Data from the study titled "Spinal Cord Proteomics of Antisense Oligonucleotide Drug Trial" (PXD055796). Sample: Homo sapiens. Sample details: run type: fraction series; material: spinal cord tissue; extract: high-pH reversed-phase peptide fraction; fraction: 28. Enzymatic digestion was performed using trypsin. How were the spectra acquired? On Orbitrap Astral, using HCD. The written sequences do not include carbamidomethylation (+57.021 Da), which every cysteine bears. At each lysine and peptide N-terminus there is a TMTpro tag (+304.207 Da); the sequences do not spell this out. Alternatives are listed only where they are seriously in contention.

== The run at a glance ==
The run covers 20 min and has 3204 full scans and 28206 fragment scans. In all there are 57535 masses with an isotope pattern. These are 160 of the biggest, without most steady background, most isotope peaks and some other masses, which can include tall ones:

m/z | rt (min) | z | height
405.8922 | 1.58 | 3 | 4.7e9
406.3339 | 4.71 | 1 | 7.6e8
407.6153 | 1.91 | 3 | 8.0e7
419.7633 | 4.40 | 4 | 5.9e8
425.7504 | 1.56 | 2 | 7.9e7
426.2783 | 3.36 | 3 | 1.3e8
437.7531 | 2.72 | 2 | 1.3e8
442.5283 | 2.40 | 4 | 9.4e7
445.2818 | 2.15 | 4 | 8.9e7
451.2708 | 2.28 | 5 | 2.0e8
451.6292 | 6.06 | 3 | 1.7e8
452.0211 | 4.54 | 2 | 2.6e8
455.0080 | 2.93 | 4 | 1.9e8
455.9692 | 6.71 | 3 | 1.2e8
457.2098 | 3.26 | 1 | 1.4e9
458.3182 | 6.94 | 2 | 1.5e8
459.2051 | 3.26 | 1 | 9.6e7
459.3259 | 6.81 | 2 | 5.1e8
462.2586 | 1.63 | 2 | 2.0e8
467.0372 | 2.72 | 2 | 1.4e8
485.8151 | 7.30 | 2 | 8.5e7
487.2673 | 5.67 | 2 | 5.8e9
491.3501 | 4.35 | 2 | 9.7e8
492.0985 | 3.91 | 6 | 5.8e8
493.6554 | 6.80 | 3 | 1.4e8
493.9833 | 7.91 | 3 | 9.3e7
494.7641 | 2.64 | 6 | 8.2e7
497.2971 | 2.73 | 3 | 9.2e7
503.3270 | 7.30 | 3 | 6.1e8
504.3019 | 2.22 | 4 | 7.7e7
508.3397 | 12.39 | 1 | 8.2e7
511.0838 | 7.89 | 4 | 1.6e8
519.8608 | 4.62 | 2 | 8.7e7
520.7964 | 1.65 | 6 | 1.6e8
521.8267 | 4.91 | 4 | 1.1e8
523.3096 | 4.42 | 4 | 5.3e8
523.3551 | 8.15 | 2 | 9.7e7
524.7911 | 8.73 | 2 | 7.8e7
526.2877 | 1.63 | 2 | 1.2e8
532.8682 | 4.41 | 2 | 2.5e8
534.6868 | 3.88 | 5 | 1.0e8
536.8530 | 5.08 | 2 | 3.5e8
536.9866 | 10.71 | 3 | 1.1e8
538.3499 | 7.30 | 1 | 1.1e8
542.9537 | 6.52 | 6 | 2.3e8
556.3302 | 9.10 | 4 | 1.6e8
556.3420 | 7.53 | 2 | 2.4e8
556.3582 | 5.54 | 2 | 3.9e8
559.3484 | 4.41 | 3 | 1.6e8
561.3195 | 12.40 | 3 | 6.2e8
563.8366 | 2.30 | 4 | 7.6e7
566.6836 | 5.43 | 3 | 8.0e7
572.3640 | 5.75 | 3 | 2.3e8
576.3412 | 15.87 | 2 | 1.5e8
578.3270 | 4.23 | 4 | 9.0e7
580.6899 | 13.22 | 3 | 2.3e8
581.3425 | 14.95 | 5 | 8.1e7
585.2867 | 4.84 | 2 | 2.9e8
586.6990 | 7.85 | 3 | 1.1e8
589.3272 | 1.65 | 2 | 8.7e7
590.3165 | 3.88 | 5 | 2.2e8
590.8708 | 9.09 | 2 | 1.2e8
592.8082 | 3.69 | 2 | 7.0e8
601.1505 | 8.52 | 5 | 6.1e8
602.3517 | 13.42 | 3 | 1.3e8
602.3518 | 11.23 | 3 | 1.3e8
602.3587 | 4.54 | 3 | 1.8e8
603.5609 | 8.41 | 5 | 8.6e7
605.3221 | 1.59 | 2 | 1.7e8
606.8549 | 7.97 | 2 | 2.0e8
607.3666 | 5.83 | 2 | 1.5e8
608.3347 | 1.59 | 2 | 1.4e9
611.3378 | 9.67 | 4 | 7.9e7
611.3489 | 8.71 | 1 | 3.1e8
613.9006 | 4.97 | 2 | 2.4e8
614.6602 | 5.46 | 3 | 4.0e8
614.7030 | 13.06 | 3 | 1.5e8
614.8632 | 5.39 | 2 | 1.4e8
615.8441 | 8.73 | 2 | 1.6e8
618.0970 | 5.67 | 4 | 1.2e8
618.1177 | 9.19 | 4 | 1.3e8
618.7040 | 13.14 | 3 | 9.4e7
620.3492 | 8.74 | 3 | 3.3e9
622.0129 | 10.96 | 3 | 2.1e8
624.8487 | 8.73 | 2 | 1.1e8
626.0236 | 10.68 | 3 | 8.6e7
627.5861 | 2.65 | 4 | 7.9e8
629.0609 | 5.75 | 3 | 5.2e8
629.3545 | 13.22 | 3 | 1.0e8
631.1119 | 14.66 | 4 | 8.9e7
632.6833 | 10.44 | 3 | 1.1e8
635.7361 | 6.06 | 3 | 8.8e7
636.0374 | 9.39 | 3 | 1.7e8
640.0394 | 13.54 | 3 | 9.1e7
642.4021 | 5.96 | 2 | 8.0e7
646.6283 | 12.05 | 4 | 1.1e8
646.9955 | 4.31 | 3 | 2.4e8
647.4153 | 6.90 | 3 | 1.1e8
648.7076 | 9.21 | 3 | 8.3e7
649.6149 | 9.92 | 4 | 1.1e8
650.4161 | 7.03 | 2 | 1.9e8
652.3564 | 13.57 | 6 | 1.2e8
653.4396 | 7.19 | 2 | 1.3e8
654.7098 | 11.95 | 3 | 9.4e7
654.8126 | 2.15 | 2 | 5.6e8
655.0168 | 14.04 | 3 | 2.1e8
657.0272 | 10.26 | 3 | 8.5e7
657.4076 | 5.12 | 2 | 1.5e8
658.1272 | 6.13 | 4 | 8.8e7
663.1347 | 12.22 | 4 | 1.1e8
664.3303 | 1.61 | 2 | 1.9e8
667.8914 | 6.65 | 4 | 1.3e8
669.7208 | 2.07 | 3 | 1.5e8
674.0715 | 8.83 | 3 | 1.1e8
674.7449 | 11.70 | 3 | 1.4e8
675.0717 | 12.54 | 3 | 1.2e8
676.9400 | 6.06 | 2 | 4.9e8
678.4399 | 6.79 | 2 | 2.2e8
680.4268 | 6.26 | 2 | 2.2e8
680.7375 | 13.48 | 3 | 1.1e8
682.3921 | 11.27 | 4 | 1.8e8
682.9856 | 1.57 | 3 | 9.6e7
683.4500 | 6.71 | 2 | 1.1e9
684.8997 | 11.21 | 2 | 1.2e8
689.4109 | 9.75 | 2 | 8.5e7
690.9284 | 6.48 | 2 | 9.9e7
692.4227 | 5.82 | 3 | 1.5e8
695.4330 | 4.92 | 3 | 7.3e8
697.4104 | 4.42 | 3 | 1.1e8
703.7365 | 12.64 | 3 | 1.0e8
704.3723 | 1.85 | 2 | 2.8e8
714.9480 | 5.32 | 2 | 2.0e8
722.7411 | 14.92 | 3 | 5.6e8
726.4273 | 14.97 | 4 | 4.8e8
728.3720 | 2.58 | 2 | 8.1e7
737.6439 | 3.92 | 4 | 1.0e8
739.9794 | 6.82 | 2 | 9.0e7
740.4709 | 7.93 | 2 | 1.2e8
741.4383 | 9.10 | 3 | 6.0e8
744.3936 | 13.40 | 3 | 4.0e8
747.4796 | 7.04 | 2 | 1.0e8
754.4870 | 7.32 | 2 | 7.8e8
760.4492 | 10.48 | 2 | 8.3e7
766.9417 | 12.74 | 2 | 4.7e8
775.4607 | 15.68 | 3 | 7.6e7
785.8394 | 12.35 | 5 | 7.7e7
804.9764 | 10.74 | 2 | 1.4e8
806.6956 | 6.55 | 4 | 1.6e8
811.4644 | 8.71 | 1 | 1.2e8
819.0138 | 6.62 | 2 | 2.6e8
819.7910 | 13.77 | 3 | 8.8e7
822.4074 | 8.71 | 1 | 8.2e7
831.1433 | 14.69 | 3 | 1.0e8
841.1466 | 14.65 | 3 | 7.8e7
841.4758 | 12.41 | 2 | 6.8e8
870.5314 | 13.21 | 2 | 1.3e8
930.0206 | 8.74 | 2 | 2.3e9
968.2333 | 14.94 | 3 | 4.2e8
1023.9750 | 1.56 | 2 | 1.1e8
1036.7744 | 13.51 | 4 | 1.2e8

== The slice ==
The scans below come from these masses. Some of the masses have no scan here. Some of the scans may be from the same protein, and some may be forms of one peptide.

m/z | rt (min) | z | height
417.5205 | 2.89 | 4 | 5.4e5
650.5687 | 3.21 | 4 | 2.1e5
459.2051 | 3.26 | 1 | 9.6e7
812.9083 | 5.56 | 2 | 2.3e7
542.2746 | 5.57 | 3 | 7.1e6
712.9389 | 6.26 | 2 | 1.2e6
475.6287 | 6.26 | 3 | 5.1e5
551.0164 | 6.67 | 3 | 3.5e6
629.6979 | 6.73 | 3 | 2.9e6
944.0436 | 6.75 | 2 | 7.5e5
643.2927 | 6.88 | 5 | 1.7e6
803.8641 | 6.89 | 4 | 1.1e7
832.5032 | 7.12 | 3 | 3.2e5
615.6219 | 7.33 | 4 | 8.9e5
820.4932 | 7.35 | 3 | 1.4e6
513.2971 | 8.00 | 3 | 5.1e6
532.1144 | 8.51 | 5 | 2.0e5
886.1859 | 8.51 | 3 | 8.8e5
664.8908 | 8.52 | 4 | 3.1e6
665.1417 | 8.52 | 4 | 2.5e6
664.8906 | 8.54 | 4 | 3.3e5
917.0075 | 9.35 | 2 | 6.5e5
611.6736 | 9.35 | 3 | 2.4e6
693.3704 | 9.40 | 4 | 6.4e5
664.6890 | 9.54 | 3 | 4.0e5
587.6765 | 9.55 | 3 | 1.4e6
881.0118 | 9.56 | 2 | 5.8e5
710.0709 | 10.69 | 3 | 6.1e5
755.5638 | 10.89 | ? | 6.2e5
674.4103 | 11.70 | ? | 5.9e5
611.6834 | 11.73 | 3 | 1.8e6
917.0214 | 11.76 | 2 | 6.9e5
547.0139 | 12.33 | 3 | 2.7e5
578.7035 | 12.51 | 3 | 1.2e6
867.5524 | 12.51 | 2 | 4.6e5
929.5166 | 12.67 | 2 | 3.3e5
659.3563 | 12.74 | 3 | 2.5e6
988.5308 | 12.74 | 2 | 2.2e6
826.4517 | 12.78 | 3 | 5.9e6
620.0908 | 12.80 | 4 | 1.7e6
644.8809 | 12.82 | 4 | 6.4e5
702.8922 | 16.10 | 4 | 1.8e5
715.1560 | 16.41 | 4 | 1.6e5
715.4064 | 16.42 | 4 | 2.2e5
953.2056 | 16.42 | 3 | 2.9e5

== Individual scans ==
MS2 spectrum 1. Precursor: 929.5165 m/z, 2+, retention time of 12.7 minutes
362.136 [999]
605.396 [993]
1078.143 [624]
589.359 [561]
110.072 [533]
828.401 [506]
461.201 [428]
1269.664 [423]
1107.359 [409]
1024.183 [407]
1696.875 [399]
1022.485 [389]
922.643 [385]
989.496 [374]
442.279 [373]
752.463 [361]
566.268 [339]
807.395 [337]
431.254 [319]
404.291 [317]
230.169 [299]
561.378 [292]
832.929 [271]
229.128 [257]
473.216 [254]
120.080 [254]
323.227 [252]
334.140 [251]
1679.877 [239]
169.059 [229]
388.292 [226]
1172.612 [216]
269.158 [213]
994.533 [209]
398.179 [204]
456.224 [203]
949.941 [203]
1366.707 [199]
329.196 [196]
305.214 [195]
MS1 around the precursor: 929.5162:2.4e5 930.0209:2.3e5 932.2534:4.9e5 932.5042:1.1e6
Ions assigned: {"b3": 589.359, "y11": 1269.664, "y4": 442.279, "imm F": 120.080, "y10": 1172.612, "y3": 329.196, "whole tag": 305.214}
Leading candidate: GVQPPNFSWVLPGR (prob. 90%)

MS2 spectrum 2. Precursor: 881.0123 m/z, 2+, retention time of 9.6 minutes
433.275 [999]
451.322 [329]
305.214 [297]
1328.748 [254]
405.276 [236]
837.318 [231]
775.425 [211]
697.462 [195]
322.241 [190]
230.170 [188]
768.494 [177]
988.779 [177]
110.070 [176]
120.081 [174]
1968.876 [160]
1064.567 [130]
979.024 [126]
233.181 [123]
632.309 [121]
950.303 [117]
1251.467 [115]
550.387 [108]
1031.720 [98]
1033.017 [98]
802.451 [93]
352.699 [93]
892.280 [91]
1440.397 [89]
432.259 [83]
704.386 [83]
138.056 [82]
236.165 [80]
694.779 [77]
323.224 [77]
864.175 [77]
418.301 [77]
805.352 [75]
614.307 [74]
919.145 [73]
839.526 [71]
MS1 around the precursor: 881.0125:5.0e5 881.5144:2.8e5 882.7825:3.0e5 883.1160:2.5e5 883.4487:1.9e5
Ions assigned: {"b1": 433.275, "y1": 451.322, "whole tag": 305.214, "y10": 1328.748, "a1": 405.276, "b5": 775.425, "y3": 697.462, "y4": 768.494, "imm F": 120.081, "b8": 1064.567, "y2": 550.387, "b4": 704.386, "y5": 839.526}
Leading candidate: QPSSAFAAFVK (prob. 99%)

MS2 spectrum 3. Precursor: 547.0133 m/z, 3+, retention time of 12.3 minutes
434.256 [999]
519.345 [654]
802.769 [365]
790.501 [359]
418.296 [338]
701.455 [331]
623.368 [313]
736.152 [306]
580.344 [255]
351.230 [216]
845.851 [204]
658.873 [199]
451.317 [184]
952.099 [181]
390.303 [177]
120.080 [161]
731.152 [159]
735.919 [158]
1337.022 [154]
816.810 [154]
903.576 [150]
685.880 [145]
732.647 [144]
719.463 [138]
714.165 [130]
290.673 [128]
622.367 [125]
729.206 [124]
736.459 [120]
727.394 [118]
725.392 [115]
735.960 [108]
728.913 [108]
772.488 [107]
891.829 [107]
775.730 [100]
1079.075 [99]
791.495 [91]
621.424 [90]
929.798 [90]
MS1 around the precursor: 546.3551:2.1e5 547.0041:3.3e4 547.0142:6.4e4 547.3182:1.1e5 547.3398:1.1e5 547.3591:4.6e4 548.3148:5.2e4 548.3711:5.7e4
Ions assigned: {"b2": 519.345, "b5": 790.501, "b1": 418.296, "b4-H2O": 701.455, "y3": 623.368, "y1": 451.317, "a1": 390.303, "b6": 903.576, "b4": 719.463, "y4": 736.459, "b5-H2O": 772.488}
Leading candidate: LTLSALLDGK (prob. 50%); else LTLSALIDGK (prob. 50%)
Mass alone cannot separate the I and L versions.

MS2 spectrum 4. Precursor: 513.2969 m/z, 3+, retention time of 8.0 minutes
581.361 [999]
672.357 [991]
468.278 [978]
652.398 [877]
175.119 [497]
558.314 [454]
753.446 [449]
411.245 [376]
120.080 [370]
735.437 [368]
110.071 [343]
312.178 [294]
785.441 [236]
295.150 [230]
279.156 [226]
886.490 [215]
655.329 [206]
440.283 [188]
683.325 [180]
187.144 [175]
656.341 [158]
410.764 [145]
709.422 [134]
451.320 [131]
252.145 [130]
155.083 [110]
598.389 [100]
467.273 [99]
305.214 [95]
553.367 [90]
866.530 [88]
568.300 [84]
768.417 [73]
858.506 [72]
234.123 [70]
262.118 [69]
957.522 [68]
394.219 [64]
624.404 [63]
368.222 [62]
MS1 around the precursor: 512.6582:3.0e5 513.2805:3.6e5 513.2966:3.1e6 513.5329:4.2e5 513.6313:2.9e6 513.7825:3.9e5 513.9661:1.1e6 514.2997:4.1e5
Ions assigned: {"b2": 581.361, "y5": 672.357, "b1": 468.278, "b3": 652.398, "y1": 175.119, "y4": 558.314, "b4": 753.446, "y3": 411.245, "imm F": 120.080, "b4-H2O": 735.437, "imm H": 110.071, "y2": 312.178, "y6": 785.441, "y2-NH3": 295.150, "y7": 886.490, "y5-NH3": 655.329, "a1": 440.283, "whole tag": 305.214, "a2": 553.367, "b5": 866.530, "y6-NH3": 768.417, "int NF-CO": 234.123, "int NF": 262.118, "y8": 957.522, "y3-NH3": 394.219, "a3": 624.404}
Leading candidate: YLATLNFVHR (prob. 99%)

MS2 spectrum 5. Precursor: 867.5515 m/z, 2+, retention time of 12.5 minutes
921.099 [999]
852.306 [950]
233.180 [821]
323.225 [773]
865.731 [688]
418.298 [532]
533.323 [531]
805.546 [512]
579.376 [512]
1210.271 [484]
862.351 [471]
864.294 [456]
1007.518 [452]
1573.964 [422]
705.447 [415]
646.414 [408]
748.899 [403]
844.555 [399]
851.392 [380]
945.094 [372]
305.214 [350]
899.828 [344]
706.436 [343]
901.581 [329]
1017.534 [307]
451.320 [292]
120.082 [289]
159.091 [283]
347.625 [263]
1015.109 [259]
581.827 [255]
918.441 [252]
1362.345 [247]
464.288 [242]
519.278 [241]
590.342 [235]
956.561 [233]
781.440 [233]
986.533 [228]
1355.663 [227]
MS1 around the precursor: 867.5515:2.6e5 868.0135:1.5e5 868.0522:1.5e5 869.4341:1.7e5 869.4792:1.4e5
Ions assigned: {"b1": 418.298, "b2": 533.323, "y4": 805.546, "y2": 579.376, "b3": 646.414, "whole tag": 305.214, "y1": 451.320}
Leading candidate: IDISPVLLQK (prob. 99%)

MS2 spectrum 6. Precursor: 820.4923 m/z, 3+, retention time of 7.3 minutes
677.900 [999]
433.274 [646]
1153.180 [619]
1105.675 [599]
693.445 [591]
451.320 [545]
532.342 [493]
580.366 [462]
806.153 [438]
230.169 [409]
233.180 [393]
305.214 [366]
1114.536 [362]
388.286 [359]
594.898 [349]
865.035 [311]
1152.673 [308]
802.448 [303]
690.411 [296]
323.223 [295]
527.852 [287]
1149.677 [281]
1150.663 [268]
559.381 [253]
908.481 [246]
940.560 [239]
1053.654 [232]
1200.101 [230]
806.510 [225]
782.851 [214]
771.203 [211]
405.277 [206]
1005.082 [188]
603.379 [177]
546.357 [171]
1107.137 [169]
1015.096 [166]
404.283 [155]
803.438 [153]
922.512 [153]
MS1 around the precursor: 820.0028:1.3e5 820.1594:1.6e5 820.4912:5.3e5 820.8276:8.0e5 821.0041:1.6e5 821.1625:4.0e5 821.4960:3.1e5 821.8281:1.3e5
Ions assigned: {"b7 2+": 677.900, "b1": 433.274, "y7": 1105.675, "y3": 693.445, "y1": 451.320, "b2": 532.342, "y2": 580.366, "whole tag": 305.214, "b4": 690.411, "b12 2+": 940.560, "a1": 405.277, "b13 2+": 1005.082, "b3": 603.379, "b5-H2O": 803.438}
Leading candidate: QVASMTKPTTIIEK (prob. 99%)

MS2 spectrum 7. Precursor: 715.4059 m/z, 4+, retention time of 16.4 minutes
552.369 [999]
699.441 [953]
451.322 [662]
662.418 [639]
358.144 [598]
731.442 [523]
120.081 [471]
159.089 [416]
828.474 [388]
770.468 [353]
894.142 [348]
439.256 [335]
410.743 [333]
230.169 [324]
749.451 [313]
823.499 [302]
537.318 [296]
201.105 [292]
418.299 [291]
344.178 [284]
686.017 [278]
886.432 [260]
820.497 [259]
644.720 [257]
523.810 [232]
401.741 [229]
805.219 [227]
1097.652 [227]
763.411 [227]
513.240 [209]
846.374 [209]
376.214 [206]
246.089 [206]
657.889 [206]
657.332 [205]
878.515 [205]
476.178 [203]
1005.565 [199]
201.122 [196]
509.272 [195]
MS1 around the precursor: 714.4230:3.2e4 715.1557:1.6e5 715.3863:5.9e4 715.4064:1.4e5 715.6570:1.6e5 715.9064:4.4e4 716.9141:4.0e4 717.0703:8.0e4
Ions assigned: {"y2": 552.369, "y3": 699.441, "y1": 451.322, "b3": 662.418, "int PME": 358.144, "b4-H2O": 731.442, "imm F": 120.081, "y4": 828.474, "b4": 749.451, "b1": 418.299, "b5": 820.497, "y7": 1097.652, "y11 2+": 763.411, "b7": 1005.565, "int IS": 201.122}
Leading candidate: LMISAGQLTLPMEAGLVEFTK picked at isotope +1 (prob. 99%)

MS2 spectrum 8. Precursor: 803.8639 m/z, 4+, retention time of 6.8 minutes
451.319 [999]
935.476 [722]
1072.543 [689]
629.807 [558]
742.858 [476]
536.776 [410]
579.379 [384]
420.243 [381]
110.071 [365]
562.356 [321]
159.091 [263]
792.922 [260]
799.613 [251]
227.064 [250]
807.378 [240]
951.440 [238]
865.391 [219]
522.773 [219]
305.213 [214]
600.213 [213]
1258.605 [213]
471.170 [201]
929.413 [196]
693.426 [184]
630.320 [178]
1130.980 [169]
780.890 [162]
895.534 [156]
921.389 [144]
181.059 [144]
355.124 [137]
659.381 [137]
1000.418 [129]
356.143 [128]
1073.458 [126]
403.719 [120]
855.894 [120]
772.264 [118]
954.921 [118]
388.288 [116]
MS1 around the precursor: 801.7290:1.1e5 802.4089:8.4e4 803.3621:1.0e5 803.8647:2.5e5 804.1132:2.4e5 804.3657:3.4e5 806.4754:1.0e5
Ions assigned: {"y1": 451.319, "b5": 935.476, "b6": 1072.543, "b7 2+": 629.807, "b9 2+": 742.858, "b6 2+": 536.776, "y2": 579.379, "b1": 420.243, "imm H": 110.071, "y2-NH3": 562.356, "imm W": 159.091, "b10 2+": 807.378, "whole tag": 305.213, "int PEEDE": 600.213, "b7": 1258.605, "int PEED": 471.170, "b12 2+": 929.413, "y3": 693.426, "b15 2+": 1130.980, "b13-H2O 2+": 1000.418, "int PEE": 356.143, "b14 2+": 1073.458, "b11-H2O 2+": 855.894}
Leading candidate: DTWVEHWPEEDECQDEENQK picked at isotope +1 (prob. 99%)

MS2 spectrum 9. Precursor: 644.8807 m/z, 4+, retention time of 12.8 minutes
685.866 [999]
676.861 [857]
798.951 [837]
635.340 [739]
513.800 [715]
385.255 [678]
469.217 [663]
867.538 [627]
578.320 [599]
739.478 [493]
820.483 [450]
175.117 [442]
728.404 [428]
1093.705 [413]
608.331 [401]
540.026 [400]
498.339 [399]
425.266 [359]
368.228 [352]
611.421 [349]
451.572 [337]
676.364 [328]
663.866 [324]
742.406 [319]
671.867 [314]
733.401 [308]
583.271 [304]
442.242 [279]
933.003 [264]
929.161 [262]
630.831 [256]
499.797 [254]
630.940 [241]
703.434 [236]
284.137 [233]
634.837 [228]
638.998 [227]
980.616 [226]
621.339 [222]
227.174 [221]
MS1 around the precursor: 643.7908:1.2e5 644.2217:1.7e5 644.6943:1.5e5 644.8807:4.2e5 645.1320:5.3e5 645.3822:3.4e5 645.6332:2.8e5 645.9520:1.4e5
Ions assigned: {"b6 2+": 685.866, "b6-H2O 2+": 676.861, "b8 2+": 798.951, "b5 2+": 635.340, "b3 2+": 513.800, "y3": 385.255, "y7": 867.538, "b4 2+": 578.320, "y6": 739.478, "y1": 175.117, "y9": 1093.705, "y4": 498.339, "y3-NH3": 368.228, "y5": 611.421, "b7 2+": 742.406, "b7-H2O 2+": 733.401, "y8": 980.616, "int II": 227.174}
Leading candidate: CKEENTIILQQLLPLR (prob. 99%)

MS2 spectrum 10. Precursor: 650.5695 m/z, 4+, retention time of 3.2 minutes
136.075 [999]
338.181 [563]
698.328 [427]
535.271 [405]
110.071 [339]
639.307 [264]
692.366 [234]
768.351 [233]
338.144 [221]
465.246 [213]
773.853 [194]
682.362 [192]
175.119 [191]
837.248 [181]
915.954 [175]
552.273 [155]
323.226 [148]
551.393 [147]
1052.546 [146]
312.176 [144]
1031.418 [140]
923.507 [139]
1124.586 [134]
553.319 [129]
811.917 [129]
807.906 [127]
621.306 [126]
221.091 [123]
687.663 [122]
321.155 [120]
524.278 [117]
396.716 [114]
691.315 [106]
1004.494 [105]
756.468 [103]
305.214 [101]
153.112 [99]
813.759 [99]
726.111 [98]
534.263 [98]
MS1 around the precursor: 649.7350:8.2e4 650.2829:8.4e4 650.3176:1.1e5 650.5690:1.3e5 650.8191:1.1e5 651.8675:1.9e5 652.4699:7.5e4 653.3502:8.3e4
Ions assigned: {"b2-H2O iso1": 535.271, "imm H": 110.071, "b3": 639.307, "b4": 768.351, "int EHA": 338.144, "b1": 465.246, "b11 2+": 773.853, "y5": 682.362, "y1": 175.119, "y15 2+": 915.954, "b2": 552.273, "y8": 1052.546, "y2": 312.176, "y7": 923.507, "y4": 553.319, "b3-H2O": 621.306, "a2": 524.278, "y6-H2O 2+": 396.716, "whole tag": 305.214, "b2-H2O": 534.263}
Leading candidate: CSSEEAQLEHAELQEQLHR picked at isotope +1 (prob. 99%)

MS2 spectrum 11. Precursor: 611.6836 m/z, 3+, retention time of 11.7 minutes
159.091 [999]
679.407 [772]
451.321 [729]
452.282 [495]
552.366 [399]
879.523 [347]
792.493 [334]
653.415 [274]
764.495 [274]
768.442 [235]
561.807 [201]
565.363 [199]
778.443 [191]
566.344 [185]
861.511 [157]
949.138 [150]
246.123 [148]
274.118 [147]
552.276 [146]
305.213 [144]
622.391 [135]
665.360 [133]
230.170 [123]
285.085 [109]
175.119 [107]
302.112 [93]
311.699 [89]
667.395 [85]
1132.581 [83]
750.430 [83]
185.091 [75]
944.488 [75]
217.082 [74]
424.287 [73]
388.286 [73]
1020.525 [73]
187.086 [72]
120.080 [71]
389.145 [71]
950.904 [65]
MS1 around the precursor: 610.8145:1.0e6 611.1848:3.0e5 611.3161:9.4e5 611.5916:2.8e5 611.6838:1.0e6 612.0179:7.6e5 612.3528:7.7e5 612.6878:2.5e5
Ions assigned: {"imm W": 159.091, "b4": 679.407, "y1": 451.321, "b1": 452.282, "y2": 552.366, "b6": 879.523, "b5": 792.493, "y3": 653.415, "a5": 764.495, "y4": 768.442, "b2": 565.363, "b6-H2O": 861.511, "int SW-CO": 246.123, "int SW": 274.118, "whole tag": 305.213, "b3": 622.391, "int WD": 302.112, "y4-H2O": 750.430, "int DT": 217.082, "a1": 424.287, "imm F": 120.080, "int SWD": 389.145}
Leading candidate: FIGGLSWDTTK (prob. 99%)

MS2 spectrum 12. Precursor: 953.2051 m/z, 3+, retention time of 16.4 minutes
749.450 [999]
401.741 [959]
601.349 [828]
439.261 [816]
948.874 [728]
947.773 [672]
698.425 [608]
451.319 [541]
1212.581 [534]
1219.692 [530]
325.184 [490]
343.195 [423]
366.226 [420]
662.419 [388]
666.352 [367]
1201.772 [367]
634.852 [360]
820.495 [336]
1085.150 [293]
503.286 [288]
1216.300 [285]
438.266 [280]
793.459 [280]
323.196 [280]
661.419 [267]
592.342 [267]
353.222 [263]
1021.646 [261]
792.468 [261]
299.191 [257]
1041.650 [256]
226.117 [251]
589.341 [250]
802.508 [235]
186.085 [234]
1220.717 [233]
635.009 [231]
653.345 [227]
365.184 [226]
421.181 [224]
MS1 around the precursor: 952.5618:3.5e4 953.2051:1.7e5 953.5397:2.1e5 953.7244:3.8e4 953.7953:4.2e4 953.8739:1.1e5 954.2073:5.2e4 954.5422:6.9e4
Ions assigned: {"b4": 749.450, "y1": 451.319, "b9": 1219.692, "b3": 662.419, "b5": 820.495}
Leading candidate: LMISAGQLTLPMEAGLVEFTK (prob. 90%)

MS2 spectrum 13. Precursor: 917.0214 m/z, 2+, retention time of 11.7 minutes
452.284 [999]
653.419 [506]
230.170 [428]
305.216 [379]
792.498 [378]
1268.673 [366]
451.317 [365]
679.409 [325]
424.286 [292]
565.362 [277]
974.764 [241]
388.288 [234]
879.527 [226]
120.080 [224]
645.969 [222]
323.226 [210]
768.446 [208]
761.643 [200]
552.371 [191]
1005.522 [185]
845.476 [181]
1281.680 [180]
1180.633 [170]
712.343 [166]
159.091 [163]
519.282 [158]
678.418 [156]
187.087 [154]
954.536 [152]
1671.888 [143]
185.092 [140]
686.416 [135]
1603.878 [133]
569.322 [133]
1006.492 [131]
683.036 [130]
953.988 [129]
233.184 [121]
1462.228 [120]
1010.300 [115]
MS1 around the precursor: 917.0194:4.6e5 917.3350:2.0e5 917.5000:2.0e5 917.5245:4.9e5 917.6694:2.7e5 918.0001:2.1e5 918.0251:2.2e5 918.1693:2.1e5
Same neutral mass as scan 11, in a different charge state and at about the same time. The peaks in common include that scan's b2, b4, b5, b6, y1, y2, y3 and y4.
Ions assigned: {"b1": 452.284, "y3": 653.419, "whole tag": 305.216, "b5": 792.498, "y9": 1268.673, "y1": 451.317, "b4": 679.409, "a1": 424.286, "b2": 565.362, "b6": 879.527, "imm F": 120.080, "y4": 768.446, "y2": 552.371, "b9": 1281.680, "b8": 1180.633, "imm W": 159.091, "y5": 954.536}
Leading candidate: FIGGLSWDTTK (prob. 99%)

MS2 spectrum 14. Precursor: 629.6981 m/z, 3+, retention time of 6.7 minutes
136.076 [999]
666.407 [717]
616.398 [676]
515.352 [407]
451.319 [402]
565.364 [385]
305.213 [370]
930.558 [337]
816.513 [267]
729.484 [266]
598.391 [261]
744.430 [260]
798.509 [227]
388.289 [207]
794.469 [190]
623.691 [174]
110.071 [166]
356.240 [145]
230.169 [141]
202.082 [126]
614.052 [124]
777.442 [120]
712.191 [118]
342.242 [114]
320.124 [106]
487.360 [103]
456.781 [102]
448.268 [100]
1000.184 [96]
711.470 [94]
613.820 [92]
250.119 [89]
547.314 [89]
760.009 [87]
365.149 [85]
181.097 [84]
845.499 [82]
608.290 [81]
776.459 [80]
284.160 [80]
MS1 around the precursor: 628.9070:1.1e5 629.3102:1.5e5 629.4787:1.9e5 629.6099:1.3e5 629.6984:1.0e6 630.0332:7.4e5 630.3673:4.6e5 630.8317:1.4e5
Ions assigned: {"imm Y": 136.076, "y3": 666.407, "b3": 616.398, "b2": 515.352, "y1": 451.319, "y2": 565.364, "whole tag": 305.213, "b6": 930.558, "b5": 816.513, "b4": 729.484, "b3-H2O": 598.391, "b5-H2O": 798.509, "y4": 794.469, "prec-H2O 3+": 623.691, "int SN": 202.082, "y4-NH3": 777.442, "a2": 487.360, "b4-H2O": 711.470, "y4-H2O": 776.459}
Leading candidate: PLTLSNYQTNK (prob. 99%)

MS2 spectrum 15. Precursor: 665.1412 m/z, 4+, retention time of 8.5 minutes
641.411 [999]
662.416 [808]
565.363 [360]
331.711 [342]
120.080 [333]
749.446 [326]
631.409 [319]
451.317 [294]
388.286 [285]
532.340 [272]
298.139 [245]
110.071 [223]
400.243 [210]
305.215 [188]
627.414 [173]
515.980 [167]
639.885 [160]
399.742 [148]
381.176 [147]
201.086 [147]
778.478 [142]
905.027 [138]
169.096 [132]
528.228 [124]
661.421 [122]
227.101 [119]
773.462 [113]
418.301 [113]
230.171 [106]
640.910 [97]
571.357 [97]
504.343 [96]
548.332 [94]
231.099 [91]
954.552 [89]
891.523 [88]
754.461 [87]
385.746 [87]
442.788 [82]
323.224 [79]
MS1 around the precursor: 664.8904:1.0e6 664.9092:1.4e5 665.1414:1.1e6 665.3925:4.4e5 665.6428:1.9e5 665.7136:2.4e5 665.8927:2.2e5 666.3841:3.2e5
Ions assigned: {"b6 2+": 641.411, "y3": 662.416, "y2": 565.363, "y3 2+": 331.711, "imm F": 120.080, "y4": 749.446, "b3": 631.409, "y1": 451.317, "b2": 532.340, "int PEA": 298.139, "whole tag": 305.215, "int EA": 201.086, "b4": 778.478, "b11 2+": 905.027, "int PEATE": 528.228, "int PE": 227.101, "b1": 418.301, "a2": 504.343, "y2-NH3": 548.332, "int TE": 231.099, "b12 2+": 954.552, "b8 2+": 754.461}
Leading candidate: LNVFAKPEATEVSPNK picked at isotope +1 (prob. 99%)

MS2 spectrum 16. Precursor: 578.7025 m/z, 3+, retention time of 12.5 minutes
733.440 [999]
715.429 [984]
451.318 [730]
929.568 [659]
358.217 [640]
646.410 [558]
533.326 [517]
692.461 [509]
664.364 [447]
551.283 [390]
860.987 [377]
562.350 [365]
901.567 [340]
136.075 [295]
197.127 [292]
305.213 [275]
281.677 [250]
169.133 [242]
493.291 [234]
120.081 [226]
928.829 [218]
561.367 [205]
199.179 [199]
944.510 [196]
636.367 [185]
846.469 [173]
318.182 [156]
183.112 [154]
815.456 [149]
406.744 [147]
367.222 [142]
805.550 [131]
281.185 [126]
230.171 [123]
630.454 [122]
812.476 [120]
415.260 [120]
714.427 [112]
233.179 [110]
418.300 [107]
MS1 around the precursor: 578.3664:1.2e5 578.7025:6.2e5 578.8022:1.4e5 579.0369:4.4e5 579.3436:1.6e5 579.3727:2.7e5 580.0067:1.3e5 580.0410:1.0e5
The same neutral mass as scan 5, in a different charge state and at about the same time. The peaks in common include scan 5's b1, b2, b3, y1 and y4.
Ions assigned: {"b4": 733.440, "b4-H2O": 715.429, "y1": 451.318, "b6": 929.568, "b3": 646.410, "b2": 533.326, "y3": 692.461, "y2-NH3": 562.350, "a6": 901.567, "int PV": 197.127, "whole tag": 305.213, "y2-NH3 2+": 281.677, "int PV-CO": 169.133, "y2-H2O": 561.367, "y4": 805.550, "b5-H2O": 812.476, "b1": 418.300}
Leading candidate: IDISPVLLQK (prob. 99%)

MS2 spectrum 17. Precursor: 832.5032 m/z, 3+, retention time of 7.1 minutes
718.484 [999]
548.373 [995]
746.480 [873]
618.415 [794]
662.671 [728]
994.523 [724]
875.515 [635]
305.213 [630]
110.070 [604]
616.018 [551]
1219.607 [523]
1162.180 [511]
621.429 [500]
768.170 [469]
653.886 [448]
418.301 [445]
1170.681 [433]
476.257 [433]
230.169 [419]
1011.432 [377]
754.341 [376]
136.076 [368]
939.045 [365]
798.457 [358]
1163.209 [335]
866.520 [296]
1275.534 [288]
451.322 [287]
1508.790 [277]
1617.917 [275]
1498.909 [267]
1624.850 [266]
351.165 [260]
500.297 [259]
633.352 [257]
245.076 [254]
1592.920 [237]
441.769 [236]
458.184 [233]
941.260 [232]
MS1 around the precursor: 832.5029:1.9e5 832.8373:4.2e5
Ions assigned: {"y4": 718.484, "b4": 746.480, "b3": 618.415, "y12 2+": 875.515, "whole tag": 305.213, "y3": 621.429, "b1": 418.301, "y12-H2O 2+": 866.520, "y1": 451.322}
Leading candidate: LSLQPSSGEAAKPLGK (prob. 90%)

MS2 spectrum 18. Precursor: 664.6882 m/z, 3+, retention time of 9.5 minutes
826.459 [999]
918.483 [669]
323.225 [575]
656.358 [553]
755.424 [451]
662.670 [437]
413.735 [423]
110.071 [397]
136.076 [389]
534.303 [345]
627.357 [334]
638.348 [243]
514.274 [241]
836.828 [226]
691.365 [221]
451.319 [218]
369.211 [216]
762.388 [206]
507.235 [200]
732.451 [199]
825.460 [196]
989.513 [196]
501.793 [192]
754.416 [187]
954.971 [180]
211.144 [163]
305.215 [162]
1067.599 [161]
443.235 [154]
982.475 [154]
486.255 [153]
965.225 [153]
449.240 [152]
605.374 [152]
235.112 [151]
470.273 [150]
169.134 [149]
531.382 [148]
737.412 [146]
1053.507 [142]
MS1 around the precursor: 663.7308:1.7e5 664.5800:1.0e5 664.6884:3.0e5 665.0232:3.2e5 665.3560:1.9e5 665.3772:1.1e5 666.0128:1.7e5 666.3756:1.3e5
Ions assigned: {"b5": 826.459, "b3": 656.358, "b4": 755.424, "imm Y": 136.076, "y6-CH4SO": 627.357, "b3-H2O": 638.348, "y5-CH4SO": 514.274, "y6": 691.365, "y7": 762.388, "y4": 507.235, "y10-CH4SO": 989.513, "whole tag": 305.215, "b8": 1067.599, "y4-CH4SO": 443.235, "y9": 982.475, "b4-H2O": 737.412, "y10": 1053.507}
Leading candidate: SYTVAIAGYALAQM(ox)GR (prob. 99%)

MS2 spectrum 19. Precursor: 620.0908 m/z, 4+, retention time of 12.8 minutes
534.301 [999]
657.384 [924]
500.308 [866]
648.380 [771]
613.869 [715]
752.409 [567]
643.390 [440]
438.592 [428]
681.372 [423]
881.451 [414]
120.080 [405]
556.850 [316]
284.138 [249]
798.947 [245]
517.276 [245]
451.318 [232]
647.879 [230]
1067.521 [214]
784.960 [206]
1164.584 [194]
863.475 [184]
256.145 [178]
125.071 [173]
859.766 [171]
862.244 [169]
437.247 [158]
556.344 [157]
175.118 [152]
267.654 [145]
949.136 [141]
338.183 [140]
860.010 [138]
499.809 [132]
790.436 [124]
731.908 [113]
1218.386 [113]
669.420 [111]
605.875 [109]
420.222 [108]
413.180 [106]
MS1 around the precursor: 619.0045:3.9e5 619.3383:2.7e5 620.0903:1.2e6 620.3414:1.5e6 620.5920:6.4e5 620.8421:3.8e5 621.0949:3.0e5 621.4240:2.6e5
Ions assigned: {"y4": 534.301, "b6 2+": 657.384, "b3 2+": 500.308, "b6-H2O 2+": 648.380, "b5 2+": 613.869, "y6": 752.409, "y5": 681.372, "y7": 881.451, "imm F": 120.080, "b4 2+": 556.850, "int PW": 284.138, "b8 2+": 798.947, "y4-NH3": 517.276, "y8": 1067.521, "y9": 1164.584, "b9 2+": 863.475, "int PW-CO": 256.145, "y3": 437.247, "y1": 175.118, "y4 2+": 267.654, "y2": 338.183, "b8-NH3 2+": 790.436, "y3-NH3": 420.222, "int PWE": 413.180}
Leading candidate: KFDLNSPWEAFPVYR (prob. 99%)

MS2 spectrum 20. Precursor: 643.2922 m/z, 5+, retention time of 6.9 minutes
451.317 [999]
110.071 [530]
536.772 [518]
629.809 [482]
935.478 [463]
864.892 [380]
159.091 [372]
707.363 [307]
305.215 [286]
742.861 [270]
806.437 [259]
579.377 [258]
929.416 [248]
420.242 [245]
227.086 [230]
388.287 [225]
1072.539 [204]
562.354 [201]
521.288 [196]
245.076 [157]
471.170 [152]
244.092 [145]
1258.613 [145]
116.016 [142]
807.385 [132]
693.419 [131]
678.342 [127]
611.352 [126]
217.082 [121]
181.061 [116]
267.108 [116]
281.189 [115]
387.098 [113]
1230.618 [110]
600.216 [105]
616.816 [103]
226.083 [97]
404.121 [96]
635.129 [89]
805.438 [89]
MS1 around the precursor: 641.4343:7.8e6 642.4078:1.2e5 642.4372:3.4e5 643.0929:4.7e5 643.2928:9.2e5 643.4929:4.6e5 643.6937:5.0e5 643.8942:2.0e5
Ions assigned: {"y1": 451.317, "imm H": 110.071, "b6 2+": 536.772, "b7 2+": 629.809, "b5": 935.478, "b11 2+": 864.892, "imm W": 159.091, "b3": 707.363, "whole tag": 305.215, "b9 2+": 742.861, "b4": 806.437, "y2": 579.377, "b12 2+": 929.416, "b1": 420.242, "b6": 1072.539, "y2-NH3": 562.354, "b2": 521.288, "int ED": 245.076, "int PEED": 471.170, "int QD": 244.092, "b7": 1258.613, "b10 2+": 807.385, "y3": 693.419, "b8 2+": 678.342, "int ED-CO": 217.082, "int EH": 267.108, "a7": 1230.618, "int PEEDE": 600.216, "int CQD": 404.121, "y4-NH3": 805.438}
Leading candidate: DTWVEHWPEEDECQDEENQK picked at isotope +1 (prob. 99%)

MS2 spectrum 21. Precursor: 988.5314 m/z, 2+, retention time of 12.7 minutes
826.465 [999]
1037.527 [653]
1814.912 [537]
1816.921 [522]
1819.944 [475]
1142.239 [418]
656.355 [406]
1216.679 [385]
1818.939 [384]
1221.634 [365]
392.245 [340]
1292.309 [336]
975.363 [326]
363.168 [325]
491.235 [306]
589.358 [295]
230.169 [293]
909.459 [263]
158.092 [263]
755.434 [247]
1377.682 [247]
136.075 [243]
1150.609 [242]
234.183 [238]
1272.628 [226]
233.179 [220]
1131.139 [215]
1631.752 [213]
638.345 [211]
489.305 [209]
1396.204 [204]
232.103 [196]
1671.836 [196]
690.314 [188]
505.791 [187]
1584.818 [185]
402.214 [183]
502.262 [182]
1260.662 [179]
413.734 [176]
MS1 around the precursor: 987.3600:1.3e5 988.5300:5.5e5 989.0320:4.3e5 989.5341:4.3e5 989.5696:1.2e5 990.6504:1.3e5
Relative to scan 18, this peptide measures about 15.99 Da lighter. Recurring here: scan 18's b3, b4 and b5. Shifted by that mass: that scan's y4 to 491.235, y10 to 1037.527.
Ions assigned: {"b5": 826.465, "y10": 1037.527, "b3": 656.355, "y12": 1221.634, "b1": 392.245, "int AGYA": 363.168, "y4": 491.235, "y8": 909.459, "y1-NH3": 158.092, "b4": 755.434, "imm Y": 136.075, "y11": 1150.609, "b3-H2O": 638.345, "y15": 1584.818}
Leading candidate: SYTVAIAGYALAQMGR (prob. 90%)

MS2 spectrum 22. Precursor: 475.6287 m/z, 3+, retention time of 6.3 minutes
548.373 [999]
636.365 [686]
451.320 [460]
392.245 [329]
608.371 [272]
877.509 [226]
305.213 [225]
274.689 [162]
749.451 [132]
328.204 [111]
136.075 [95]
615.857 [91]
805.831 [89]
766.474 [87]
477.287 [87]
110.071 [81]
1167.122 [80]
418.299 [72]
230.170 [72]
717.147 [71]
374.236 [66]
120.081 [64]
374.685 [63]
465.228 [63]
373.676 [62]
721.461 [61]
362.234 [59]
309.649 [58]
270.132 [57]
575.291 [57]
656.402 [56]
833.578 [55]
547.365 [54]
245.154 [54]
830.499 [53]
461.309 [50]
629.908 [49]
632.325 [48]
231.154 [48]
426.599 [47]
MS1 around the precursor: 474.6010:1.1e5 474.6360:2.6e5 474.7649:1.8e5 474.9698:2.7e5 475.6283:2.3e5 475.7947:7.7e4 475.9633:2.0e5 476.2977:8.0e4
Ions assigned: {"y2": 548.373, "b3": 636.365, "y1": 451.320, "b1": 392.245, "a3": 608.371, "b5": 877.509, "whole tag": 305.213, "y2 2+": 274.689, "b4": 749.451, "imm F": 120.081, "a2": 461.309}
Leading candidate: SPFLQPK (prob. 98%)

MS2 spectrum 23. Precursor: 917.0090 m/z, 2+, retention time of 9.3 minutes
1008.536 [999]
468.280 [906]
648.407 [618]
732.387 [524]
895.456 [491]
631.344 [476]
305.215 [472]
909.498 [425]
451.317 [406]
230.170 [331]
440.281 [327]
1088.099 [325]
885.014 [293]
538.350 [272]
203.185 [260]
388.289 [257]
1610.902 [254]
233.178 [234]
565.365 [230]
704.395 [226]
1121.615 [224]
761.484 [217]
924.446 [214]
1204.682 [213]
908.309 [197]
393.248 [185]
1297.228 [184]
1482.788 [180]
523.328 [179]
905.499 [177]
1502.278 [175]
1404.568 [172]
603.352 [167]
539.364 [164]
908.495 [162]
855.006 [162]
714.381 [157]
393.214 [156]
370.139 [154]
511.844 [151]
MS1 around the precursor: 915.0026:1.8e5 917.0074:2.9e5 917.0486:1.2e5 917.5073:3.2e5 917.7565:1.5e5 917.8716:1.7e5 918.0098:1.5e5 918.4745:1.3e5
Ions assigned: {"b5": 1008.536, "b1": 468.280, "b3": 732.387, "b4": 895.456, "b2": 631.344, "whole tag": 305.215, "y1": 451.317, "a1": 440.281, "prec-CH4SO 2+": 885.014, "y2": 565.365, "a3": 704.395, "b6": 1121.615, "y4-CH4SO": 761.484, "a2": 603.352, "prec-NH3 2+": 908.495, "b3-H2O": 714.381}
Leading candidate: YYTYLIM(ox)NK (prob. 99%)

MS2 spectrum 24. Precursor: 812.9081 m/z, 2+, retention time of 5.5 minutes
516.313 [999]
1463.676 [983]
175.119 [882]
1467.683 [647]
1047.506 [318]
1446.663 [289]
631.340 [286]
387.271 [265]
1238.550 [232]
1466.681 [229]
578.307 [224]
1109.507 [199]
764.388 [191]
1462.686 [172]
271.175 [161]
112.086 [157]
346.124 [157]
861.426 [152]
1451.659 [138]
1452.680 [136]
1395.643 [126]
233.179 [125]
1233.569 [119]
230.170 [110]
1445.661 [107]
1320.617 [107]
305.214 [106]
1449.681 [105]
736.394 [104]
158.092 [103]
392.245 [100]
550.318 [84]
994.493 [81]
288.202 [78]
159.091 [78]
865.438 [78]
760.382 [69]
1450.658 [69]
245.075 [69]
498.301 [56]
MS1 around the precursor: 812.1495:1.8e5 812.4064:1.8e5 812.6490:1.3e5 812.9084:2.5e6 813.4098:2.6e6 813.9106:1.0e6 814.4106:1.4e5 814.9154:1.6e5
Ions assigned: {"y4": 516.313, "y1": 175.119, "y8": 1047.506, "y5": 631.340, "y3": 387.271, "b8": 1238.550, "b3": 578.307, "b7": 1109.507, "b4": 764.388, "y2-NH3": 271.175, "imm R-NH3": 112.086, "int TED": 346.124, "y7": 861.426, "y10": 1233.569, "whole tag": 305.214, "a4": 736.394, "y1-NH3": 158.092, "b1": 392.245, "a3": 550.318, "y2": 288.202, "imm W": 159.091, "b5": 865.438, "y6": 760.382, "int ED": 245.075, "y4-H2O": 498.301}
Leading candidate: SGEWTEDEVLR (prob. 99%)

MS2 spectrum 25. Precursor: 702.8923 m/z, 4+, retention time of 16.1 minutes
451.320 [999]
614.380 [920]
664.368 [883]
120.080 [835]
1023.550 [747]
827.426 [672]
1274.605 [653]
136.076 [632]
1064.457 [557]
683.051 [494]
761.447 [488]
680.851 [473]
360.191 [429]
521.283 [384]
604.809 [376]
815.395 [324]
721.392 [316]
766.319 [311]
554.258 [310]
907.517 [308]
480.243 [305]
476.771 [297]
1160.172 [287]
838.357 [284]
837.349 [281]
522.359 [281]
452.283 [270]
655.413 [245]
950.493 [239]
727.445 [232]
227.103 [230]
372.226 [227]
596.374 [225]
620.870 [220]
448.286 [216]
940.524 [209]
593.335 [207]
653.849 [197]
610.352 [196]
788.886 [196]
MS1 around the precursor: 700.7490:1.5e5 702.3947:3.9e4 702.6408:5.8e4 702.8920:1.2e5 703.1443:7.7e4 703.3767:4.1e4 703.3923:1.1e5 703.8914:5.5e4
Ions assigned: {"y1": 451.320, "y2": 614.380, "b3": 664.368, "imm F": 120.080, "b6-H2O": 1023.550, "b4": 827.426, "imm Y": 136.076, "y3": 761.447, "int PPIGD": 480.243, "b1": 452.283, "y2-H2O": 596.374, "b5": 940.524}
Leading candidate: FPDYLTVSPPIGDLQVFYK picked at isotope +1 (prob. 90%)

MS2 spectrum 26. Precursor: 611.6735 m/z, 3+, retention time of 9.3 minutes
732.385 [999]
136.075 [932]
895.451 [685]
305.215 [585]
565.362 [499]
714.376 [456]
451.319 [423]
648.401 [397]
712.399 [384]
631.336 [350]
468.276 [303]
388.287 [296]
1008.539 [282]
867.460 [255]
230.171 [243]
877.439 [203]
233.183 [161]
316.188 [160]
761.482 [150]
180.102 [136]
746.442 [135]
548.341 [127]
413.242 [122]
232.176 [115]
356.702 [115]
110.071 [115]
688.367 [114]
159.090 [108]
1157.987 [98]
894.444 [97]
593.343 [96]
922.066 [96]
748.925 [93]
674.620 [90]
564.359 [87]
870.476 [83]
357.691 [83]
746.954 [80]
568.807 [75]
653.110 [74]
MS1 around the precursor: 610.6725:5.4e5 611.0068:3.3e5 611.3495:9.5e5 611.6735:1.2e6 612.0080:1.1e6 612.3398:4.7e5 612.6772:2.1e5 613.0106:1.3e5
Same neutral mass as scan 23, at another charge and at about the same time. Recurring here: that scan's b1, b2, b3, b4, b5, y1 and y2.
Ions assigned: {"b3": 732.385, "imm Y": 136.075, "b4": 895.451, "whole tag": 305.215, "y2": 565.362, "b3-H2O": 714.376, "y1": 451.319, "y3-CH4SO": 648.401, "y3": 712.399, "b2": 631.336, "b1": 468.276, "b5": 1008.539, "a4": 867.460, "b4-H2O": 877.439, "y4-CH4SO": 761.482, "y2-NH3": 548.341, "y4 2+": 413.242, "y3 2+": 356.702}
Leading candidate: YYTYLIM(ox)NK (prob. 99%)

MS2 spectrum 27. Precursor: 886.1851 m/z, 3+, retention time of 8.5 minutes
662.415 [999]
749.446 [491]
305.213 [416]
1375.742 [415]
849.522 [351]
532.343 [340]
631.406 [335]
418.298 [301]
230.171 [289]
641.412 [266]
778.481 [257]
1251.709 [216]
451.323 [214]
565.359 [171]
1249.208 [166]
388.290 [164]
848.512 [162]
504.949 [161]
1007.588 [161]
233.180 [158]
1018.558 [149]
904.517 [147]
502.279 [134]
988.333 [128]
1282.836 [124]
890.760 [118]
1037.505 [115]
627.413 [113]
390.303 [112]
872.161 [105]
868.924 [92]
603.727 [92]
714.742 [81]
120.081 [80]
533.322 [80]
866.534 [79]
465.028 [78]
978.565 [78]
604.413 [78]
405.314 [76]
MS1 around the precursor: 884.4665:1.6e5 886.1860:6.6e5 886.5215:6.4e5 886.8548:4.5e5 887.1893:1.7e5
Ions assigned: {"y3": 662.415, "y4": 749.446, "whole tag": 305.213, "y10": 1375.742, "b5": 849.522, "b2": 532.343, "b3": 631.406, "b1": 418.298, "b6 2+": 641.412, "b4": 778.481, "y1": 451.323, "y2": 565.359, "y5": 848.512, "y11 2+": 904.517, "a1": 390.303, "imm F": 120.081}
Leading candidate: LNVFAKPEATEVSPNK (prob. 99%)

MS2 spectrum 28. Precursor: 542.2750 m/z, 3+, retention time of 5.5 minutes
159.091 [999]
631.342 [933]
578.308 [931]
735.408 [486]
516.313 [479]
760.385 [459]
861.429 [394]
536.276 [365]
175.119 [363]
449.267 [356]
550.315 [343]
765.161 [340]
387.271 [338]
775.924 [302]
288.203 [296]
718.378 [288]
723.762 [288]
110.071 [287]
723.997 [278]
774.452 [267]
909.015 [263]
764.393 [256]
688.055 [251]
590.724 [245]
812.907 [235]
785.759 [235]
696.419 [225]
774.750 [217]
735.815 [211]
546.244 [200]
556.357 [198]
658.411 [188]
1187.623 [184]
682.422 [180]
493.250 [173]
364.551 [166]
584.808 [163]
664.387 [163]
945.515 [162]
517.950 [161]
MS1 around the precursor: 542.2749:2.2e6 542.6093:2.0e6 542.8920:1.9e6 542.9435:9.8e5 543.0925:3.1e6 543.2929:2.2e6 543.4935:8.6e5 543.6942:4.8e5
The same neutral mass as scan 24, at another charge and at about the same time. Recurring here: that scan's b4, y1, y2, y3, y4, y5, y6 and y7.
Ions assigned: {"imm W": 159.091, "y5": 631.342, "b3": 578.308, "y4": 516.313, "y6": 760.385, "y7": 861.429, "prec-H2O 3+": 536.276, "y1": 175.119, "b2": 449.267, "a3": 550.315, "y3": 387.271, "y2": 288.203, "b4": 764.393, "prec 2+": 812.907}
Leading candidate: SGEWTEDEVLR (prob. 99%)

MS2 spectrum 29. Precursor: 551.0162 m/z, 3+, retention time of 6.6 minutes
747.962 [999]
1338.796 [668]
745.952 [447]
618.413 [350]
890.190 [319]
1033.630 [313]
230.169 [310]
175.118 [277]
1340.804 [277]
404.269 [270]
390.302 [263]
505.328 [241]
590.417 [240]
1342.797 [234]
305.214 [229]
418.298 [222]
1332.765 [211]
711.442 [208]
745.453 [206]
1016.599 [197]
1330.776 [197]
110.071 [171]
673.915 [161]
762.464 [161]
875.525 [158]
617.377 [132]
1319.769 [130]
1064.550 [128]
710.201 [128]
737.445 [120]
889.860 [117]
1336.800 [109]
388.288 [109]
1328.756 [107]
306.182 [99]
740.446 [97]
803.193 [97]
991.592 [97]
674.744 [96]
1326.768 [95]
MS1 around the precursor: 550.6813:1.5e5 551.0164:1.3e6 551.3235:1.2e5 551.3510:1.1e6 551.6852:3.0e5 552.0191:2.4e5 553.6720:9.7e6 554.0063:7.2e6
Ions assigned: {"b3": 618.413, "y6": 1033.630, "y1": 175.118, "y4 2+": 404.269, "a1": 390.302, "b2": 505.328, "a3": 590.417, "whole tag": 305.214, "b1": 418.298, "y6-NH3": 1016.599, "int ESLK": 762.464, "y8 2+": 617.377}
Leading candidate: ISLPESLKR (prob. 98%)

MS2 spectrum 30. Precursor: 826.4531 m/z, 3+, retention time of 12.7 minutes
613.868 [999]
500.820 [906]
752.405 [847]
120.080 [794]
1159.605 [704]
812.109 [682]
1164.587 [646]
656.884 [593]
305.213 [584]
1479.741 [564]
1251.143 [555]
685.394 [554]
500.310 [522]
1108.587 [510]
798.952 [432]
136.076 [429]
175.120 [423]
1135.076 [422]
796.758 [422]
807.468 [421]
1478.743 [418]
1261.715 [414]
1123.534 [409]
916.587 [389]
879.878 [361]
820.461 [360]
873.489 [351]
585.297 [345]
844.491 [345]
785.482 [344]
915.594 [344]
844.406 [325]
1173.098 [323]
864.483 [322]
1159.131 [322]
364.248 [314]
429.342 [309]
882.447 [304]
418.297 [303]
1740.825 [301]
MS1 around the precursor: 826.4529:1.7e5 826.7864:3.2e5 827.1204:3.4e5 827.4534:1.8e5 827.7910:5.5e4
The same neutral mass as scan 19, in a different charge state and at about the same time. The peaks in common include scan 19's b3 2+, b5 2+, b8 2+, y1, y6 and y9.
Ions assigned: {"b5 2+": 613.868, "y6": 752.405, "imm F": 120.080, "y9": 1164.587, "whole tag": 305.213, "y12 iso1": 1479.741, "b3 2+": 500.310, "b8 2+": 798.952, "imm Y": 136.076, "y1": 175.120, "y12": 1478.743, "prec-H2O 3+": 820.461, "y14": 1740.825}
Leading candidate: KFDLNSPWEAFPVYR (prob. 99%)

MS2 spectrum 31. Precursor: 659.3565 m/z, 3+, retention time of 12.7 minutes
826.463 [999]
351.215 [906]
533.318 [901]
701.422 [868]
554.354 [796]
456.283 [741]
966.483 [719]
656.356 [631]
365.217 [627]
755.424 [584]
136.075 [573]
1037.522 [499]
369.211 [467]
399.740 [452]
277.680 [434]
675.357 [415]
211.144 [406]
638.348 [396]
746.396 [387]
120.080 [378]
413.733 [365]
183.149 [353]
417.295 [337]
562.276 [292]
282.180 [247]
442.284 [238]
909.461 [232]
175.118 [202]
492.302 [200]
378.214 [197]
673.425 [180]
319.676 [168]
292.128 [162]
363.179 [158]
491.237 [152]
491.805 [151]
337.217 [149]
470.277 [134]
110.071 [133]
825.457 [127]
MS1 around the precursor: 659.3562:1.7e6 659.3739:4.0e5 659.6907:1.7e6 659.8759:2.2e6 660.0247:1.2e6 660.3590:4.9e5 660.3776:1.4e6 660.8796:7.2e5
Same neutral mass as scan 21, at another charge and at about the same time. Recurring here: scan 21's b3, b4, b5, y4, y8 and y10.
Ions assigned: {"b5": 826.463, "y9": 966.483, "b3": 656.356, "b4": 755.424, "imm Y": 136.075, "y10": 1037.522, "y6": 675.357, "b3-H2O": 638.348, "y7": 746.396, "y5": 562.276, "y8": 909.461, "y1": 175.118, "int AGY": 292.128, "y3": 363.179, "y4": 491.237}
Leading candidate: SYTVAIAGYALAQMGR (prob. 99%)

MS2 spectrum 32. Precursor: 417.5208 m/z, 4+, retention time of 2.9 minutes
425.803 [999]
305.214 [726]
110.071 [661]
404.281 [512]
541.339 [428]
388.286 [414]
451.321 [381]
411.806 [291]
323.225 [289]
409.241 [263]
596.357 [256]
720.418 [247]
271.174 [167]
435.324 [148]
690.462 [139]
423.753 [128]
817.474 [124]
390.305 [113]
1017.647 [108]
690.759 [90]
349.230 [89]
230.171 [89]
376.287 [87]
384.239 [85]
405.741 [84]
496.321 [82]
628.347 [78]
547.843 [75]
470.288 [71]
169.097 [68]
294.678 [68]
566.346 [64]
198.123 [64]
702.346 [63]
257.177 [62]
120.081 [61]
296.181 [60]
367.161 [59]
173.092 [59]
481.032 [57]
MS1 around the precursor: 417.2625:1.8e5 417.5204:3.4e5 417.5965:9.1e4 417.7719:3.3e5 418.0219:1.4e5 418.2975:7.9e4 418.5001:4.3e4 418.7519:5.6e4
Ions assigned: {"b2 2+": 425.803, "whole tag": 305.214, "y1": 451.321, "y5 2+": 409.241, "y4": 720.418, "y5": 817.474, "a1": 390.305, "y2": 566.346, "int PAT(-h2o)D": 367.161}
Leading candidate: LKPAT(-h2o)DK (prob. 85%)

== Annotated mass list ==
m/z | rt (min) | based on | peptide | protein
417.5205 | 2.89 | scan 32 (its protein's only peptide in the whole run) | LKPAT(-h2o)DK | CAST (rests on one peptide)
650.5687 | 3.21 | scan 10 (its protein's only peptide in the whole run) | CSSEEAQLEHAELQEQLHR picked at isotope +1 | FYCO1 (rests on one peptide)
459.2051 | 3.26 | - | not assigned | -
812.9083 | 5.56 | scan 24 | SGEWTEDEVLR | CAPS
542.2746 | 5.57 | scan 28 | SGEWTEDEVLR | CAPS
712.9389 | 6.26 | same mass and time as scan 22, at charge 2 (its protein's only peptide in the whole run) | SPFLQPK | FYCO1 (rests on one peptide)
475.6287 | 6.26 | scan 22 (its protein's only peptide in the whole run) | SPFLQPK | FYCO1 (rests on one peptide)
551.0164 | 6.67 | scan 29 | ISLPESLKR | C3
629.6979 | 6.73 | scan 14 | PLTLSNYQTNK | CSTB
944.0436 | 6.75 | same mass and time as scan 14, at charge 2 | PLTLSNYQTNK | CSTB
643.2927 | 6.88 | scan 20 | DTWVEHWPEEDECQDEENQK picked at isotope +1 | C3
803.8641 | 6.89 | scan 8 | DTWVEHWPEEDECQDEENQK picked at isotope +1 | C3
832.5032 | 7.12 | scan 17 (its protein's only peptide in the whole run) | LSLQPSSGEAAKPLGK | IL16 (rests on one peptide)
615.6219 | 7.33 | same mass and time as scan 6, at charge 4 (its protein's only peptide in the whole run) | QVASMTKPTTIIEK | FABP3 (rests on one peptide)
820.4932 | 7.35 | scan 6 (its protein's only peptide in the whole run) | QVASMTKPTTIIEK | FABP3 (rests on one peptide)
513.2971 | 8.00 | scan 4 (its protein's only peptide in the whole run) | YLATLNFVHR | DDR1 (rests on one peptide)
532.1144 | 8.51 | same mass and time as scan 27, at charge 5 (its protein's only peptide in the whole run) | LNVFAKPEATEVSPNK | BCAM (rests on one peptide)
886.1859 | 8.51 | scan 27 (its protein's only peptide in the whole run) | LNVFAKPEATEVSPNK | BCAM (rests on one peptide)
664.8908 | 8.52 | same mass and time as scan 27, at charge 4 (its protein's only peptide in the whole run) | LNVFAKPEATEVSPNK | BCAM (rests on one peptide)
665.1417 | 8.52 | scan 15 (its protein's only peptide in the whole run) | LNVFAKPEATEVSPNK picked at isotope +1 | BCAM (rests on one peptide)
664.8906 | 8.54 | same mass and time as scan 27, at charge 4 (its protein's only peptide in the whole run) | LNVFAKPEATEVSPNK | BCAM (rests on one peptide)
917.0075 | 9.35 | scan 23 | YYTYLIM(ox)NK | C3
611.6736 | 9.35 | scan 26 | YYTYLIM(ox)NK | C3
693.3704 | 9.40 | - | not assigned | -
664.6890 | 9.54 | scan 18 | SYTVAIAGYALAQM(ox)GR | C3
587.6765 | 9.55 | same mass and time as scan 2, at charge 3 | QPSSAFAAFVK | C3
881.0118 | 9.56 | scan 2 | QPSSAFAAFVK | C3
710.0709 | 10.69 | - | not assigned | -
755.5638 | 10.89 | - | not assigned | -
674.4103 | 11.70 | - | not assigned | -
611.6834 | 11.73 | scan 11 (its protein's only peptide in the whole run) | FIGGLSWDTTK | HNRNPD (rests on one peptide)
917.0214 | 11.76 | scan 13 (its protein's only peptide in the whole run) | FIGGLSWDTTK | HNRNPD (rests on one peptide)
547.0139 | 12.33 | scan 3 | LTLSALLDGK (I or L uncertain) | VDAC1 (or a close relative)
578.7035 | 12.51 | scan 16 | IDISPVLLQK | MRE11
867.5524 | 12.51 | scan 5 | IDISPVLLQK | MRE11
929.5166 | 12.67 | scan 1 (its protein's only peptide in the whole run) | GVQPPNFSWVLPGR | DUSP23 (rests on one peptide)
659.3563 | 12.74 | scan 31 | SYTVAIAGYALAQMGR | C3
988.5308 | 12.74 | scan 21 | SYTVAIAGYALAQMGR | C3
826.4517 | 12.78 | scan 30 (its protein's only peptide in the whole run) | KFDLNSPWEAFPVYR | NDUFS3 (rests on one peptide)
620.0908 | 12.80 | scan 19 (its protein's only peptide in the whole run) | KFDLNSPWEAFPVYR | NDUFS3 (rests on one peptide)
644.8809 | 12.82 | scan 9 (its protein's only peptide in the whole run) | CKEENTIILQQLLPLR | NLN (rests on one peptide)
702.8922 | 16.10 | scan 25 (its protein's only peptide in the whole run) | FPDYLTVSPPIGDLQVFYK picked at isotope +1 | RARS1 (rests on one peptide)
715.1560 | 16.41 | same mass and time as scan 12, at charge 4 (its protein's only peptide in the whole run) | LMISAGQLTLPMEAGLVEFTK | LPCAT2 (rests on one peptide)
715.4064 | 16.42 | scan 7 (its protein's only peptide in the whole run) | LMISAGQLTLPMEAGLVEFTK picked at isotope +1 | LPCAT2 (rests on one peptide)
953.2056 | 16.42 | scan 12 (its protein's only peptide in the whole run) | LMISAGQLTLPMEAGLVEFTK | LPCAT2 (rests on one peptide)

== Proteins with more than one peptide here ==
- Scans 2, 8, 18, 20, 21, 23, 26, 29 and 31: 5 peptides of Complement C3 (C3, P01024). These scans cover residues 282-290, 489-497, 1061-1071, 1186-1201 and 1625-1644 of its 1663 residues.
- Scans 10 and 22: 2 peptides of FYVE and coiled-coil domain-containing protein 1 (FYCO1, Q9BQS8). These scans cover residues 139-145 and 882-900 of its 1478 residues.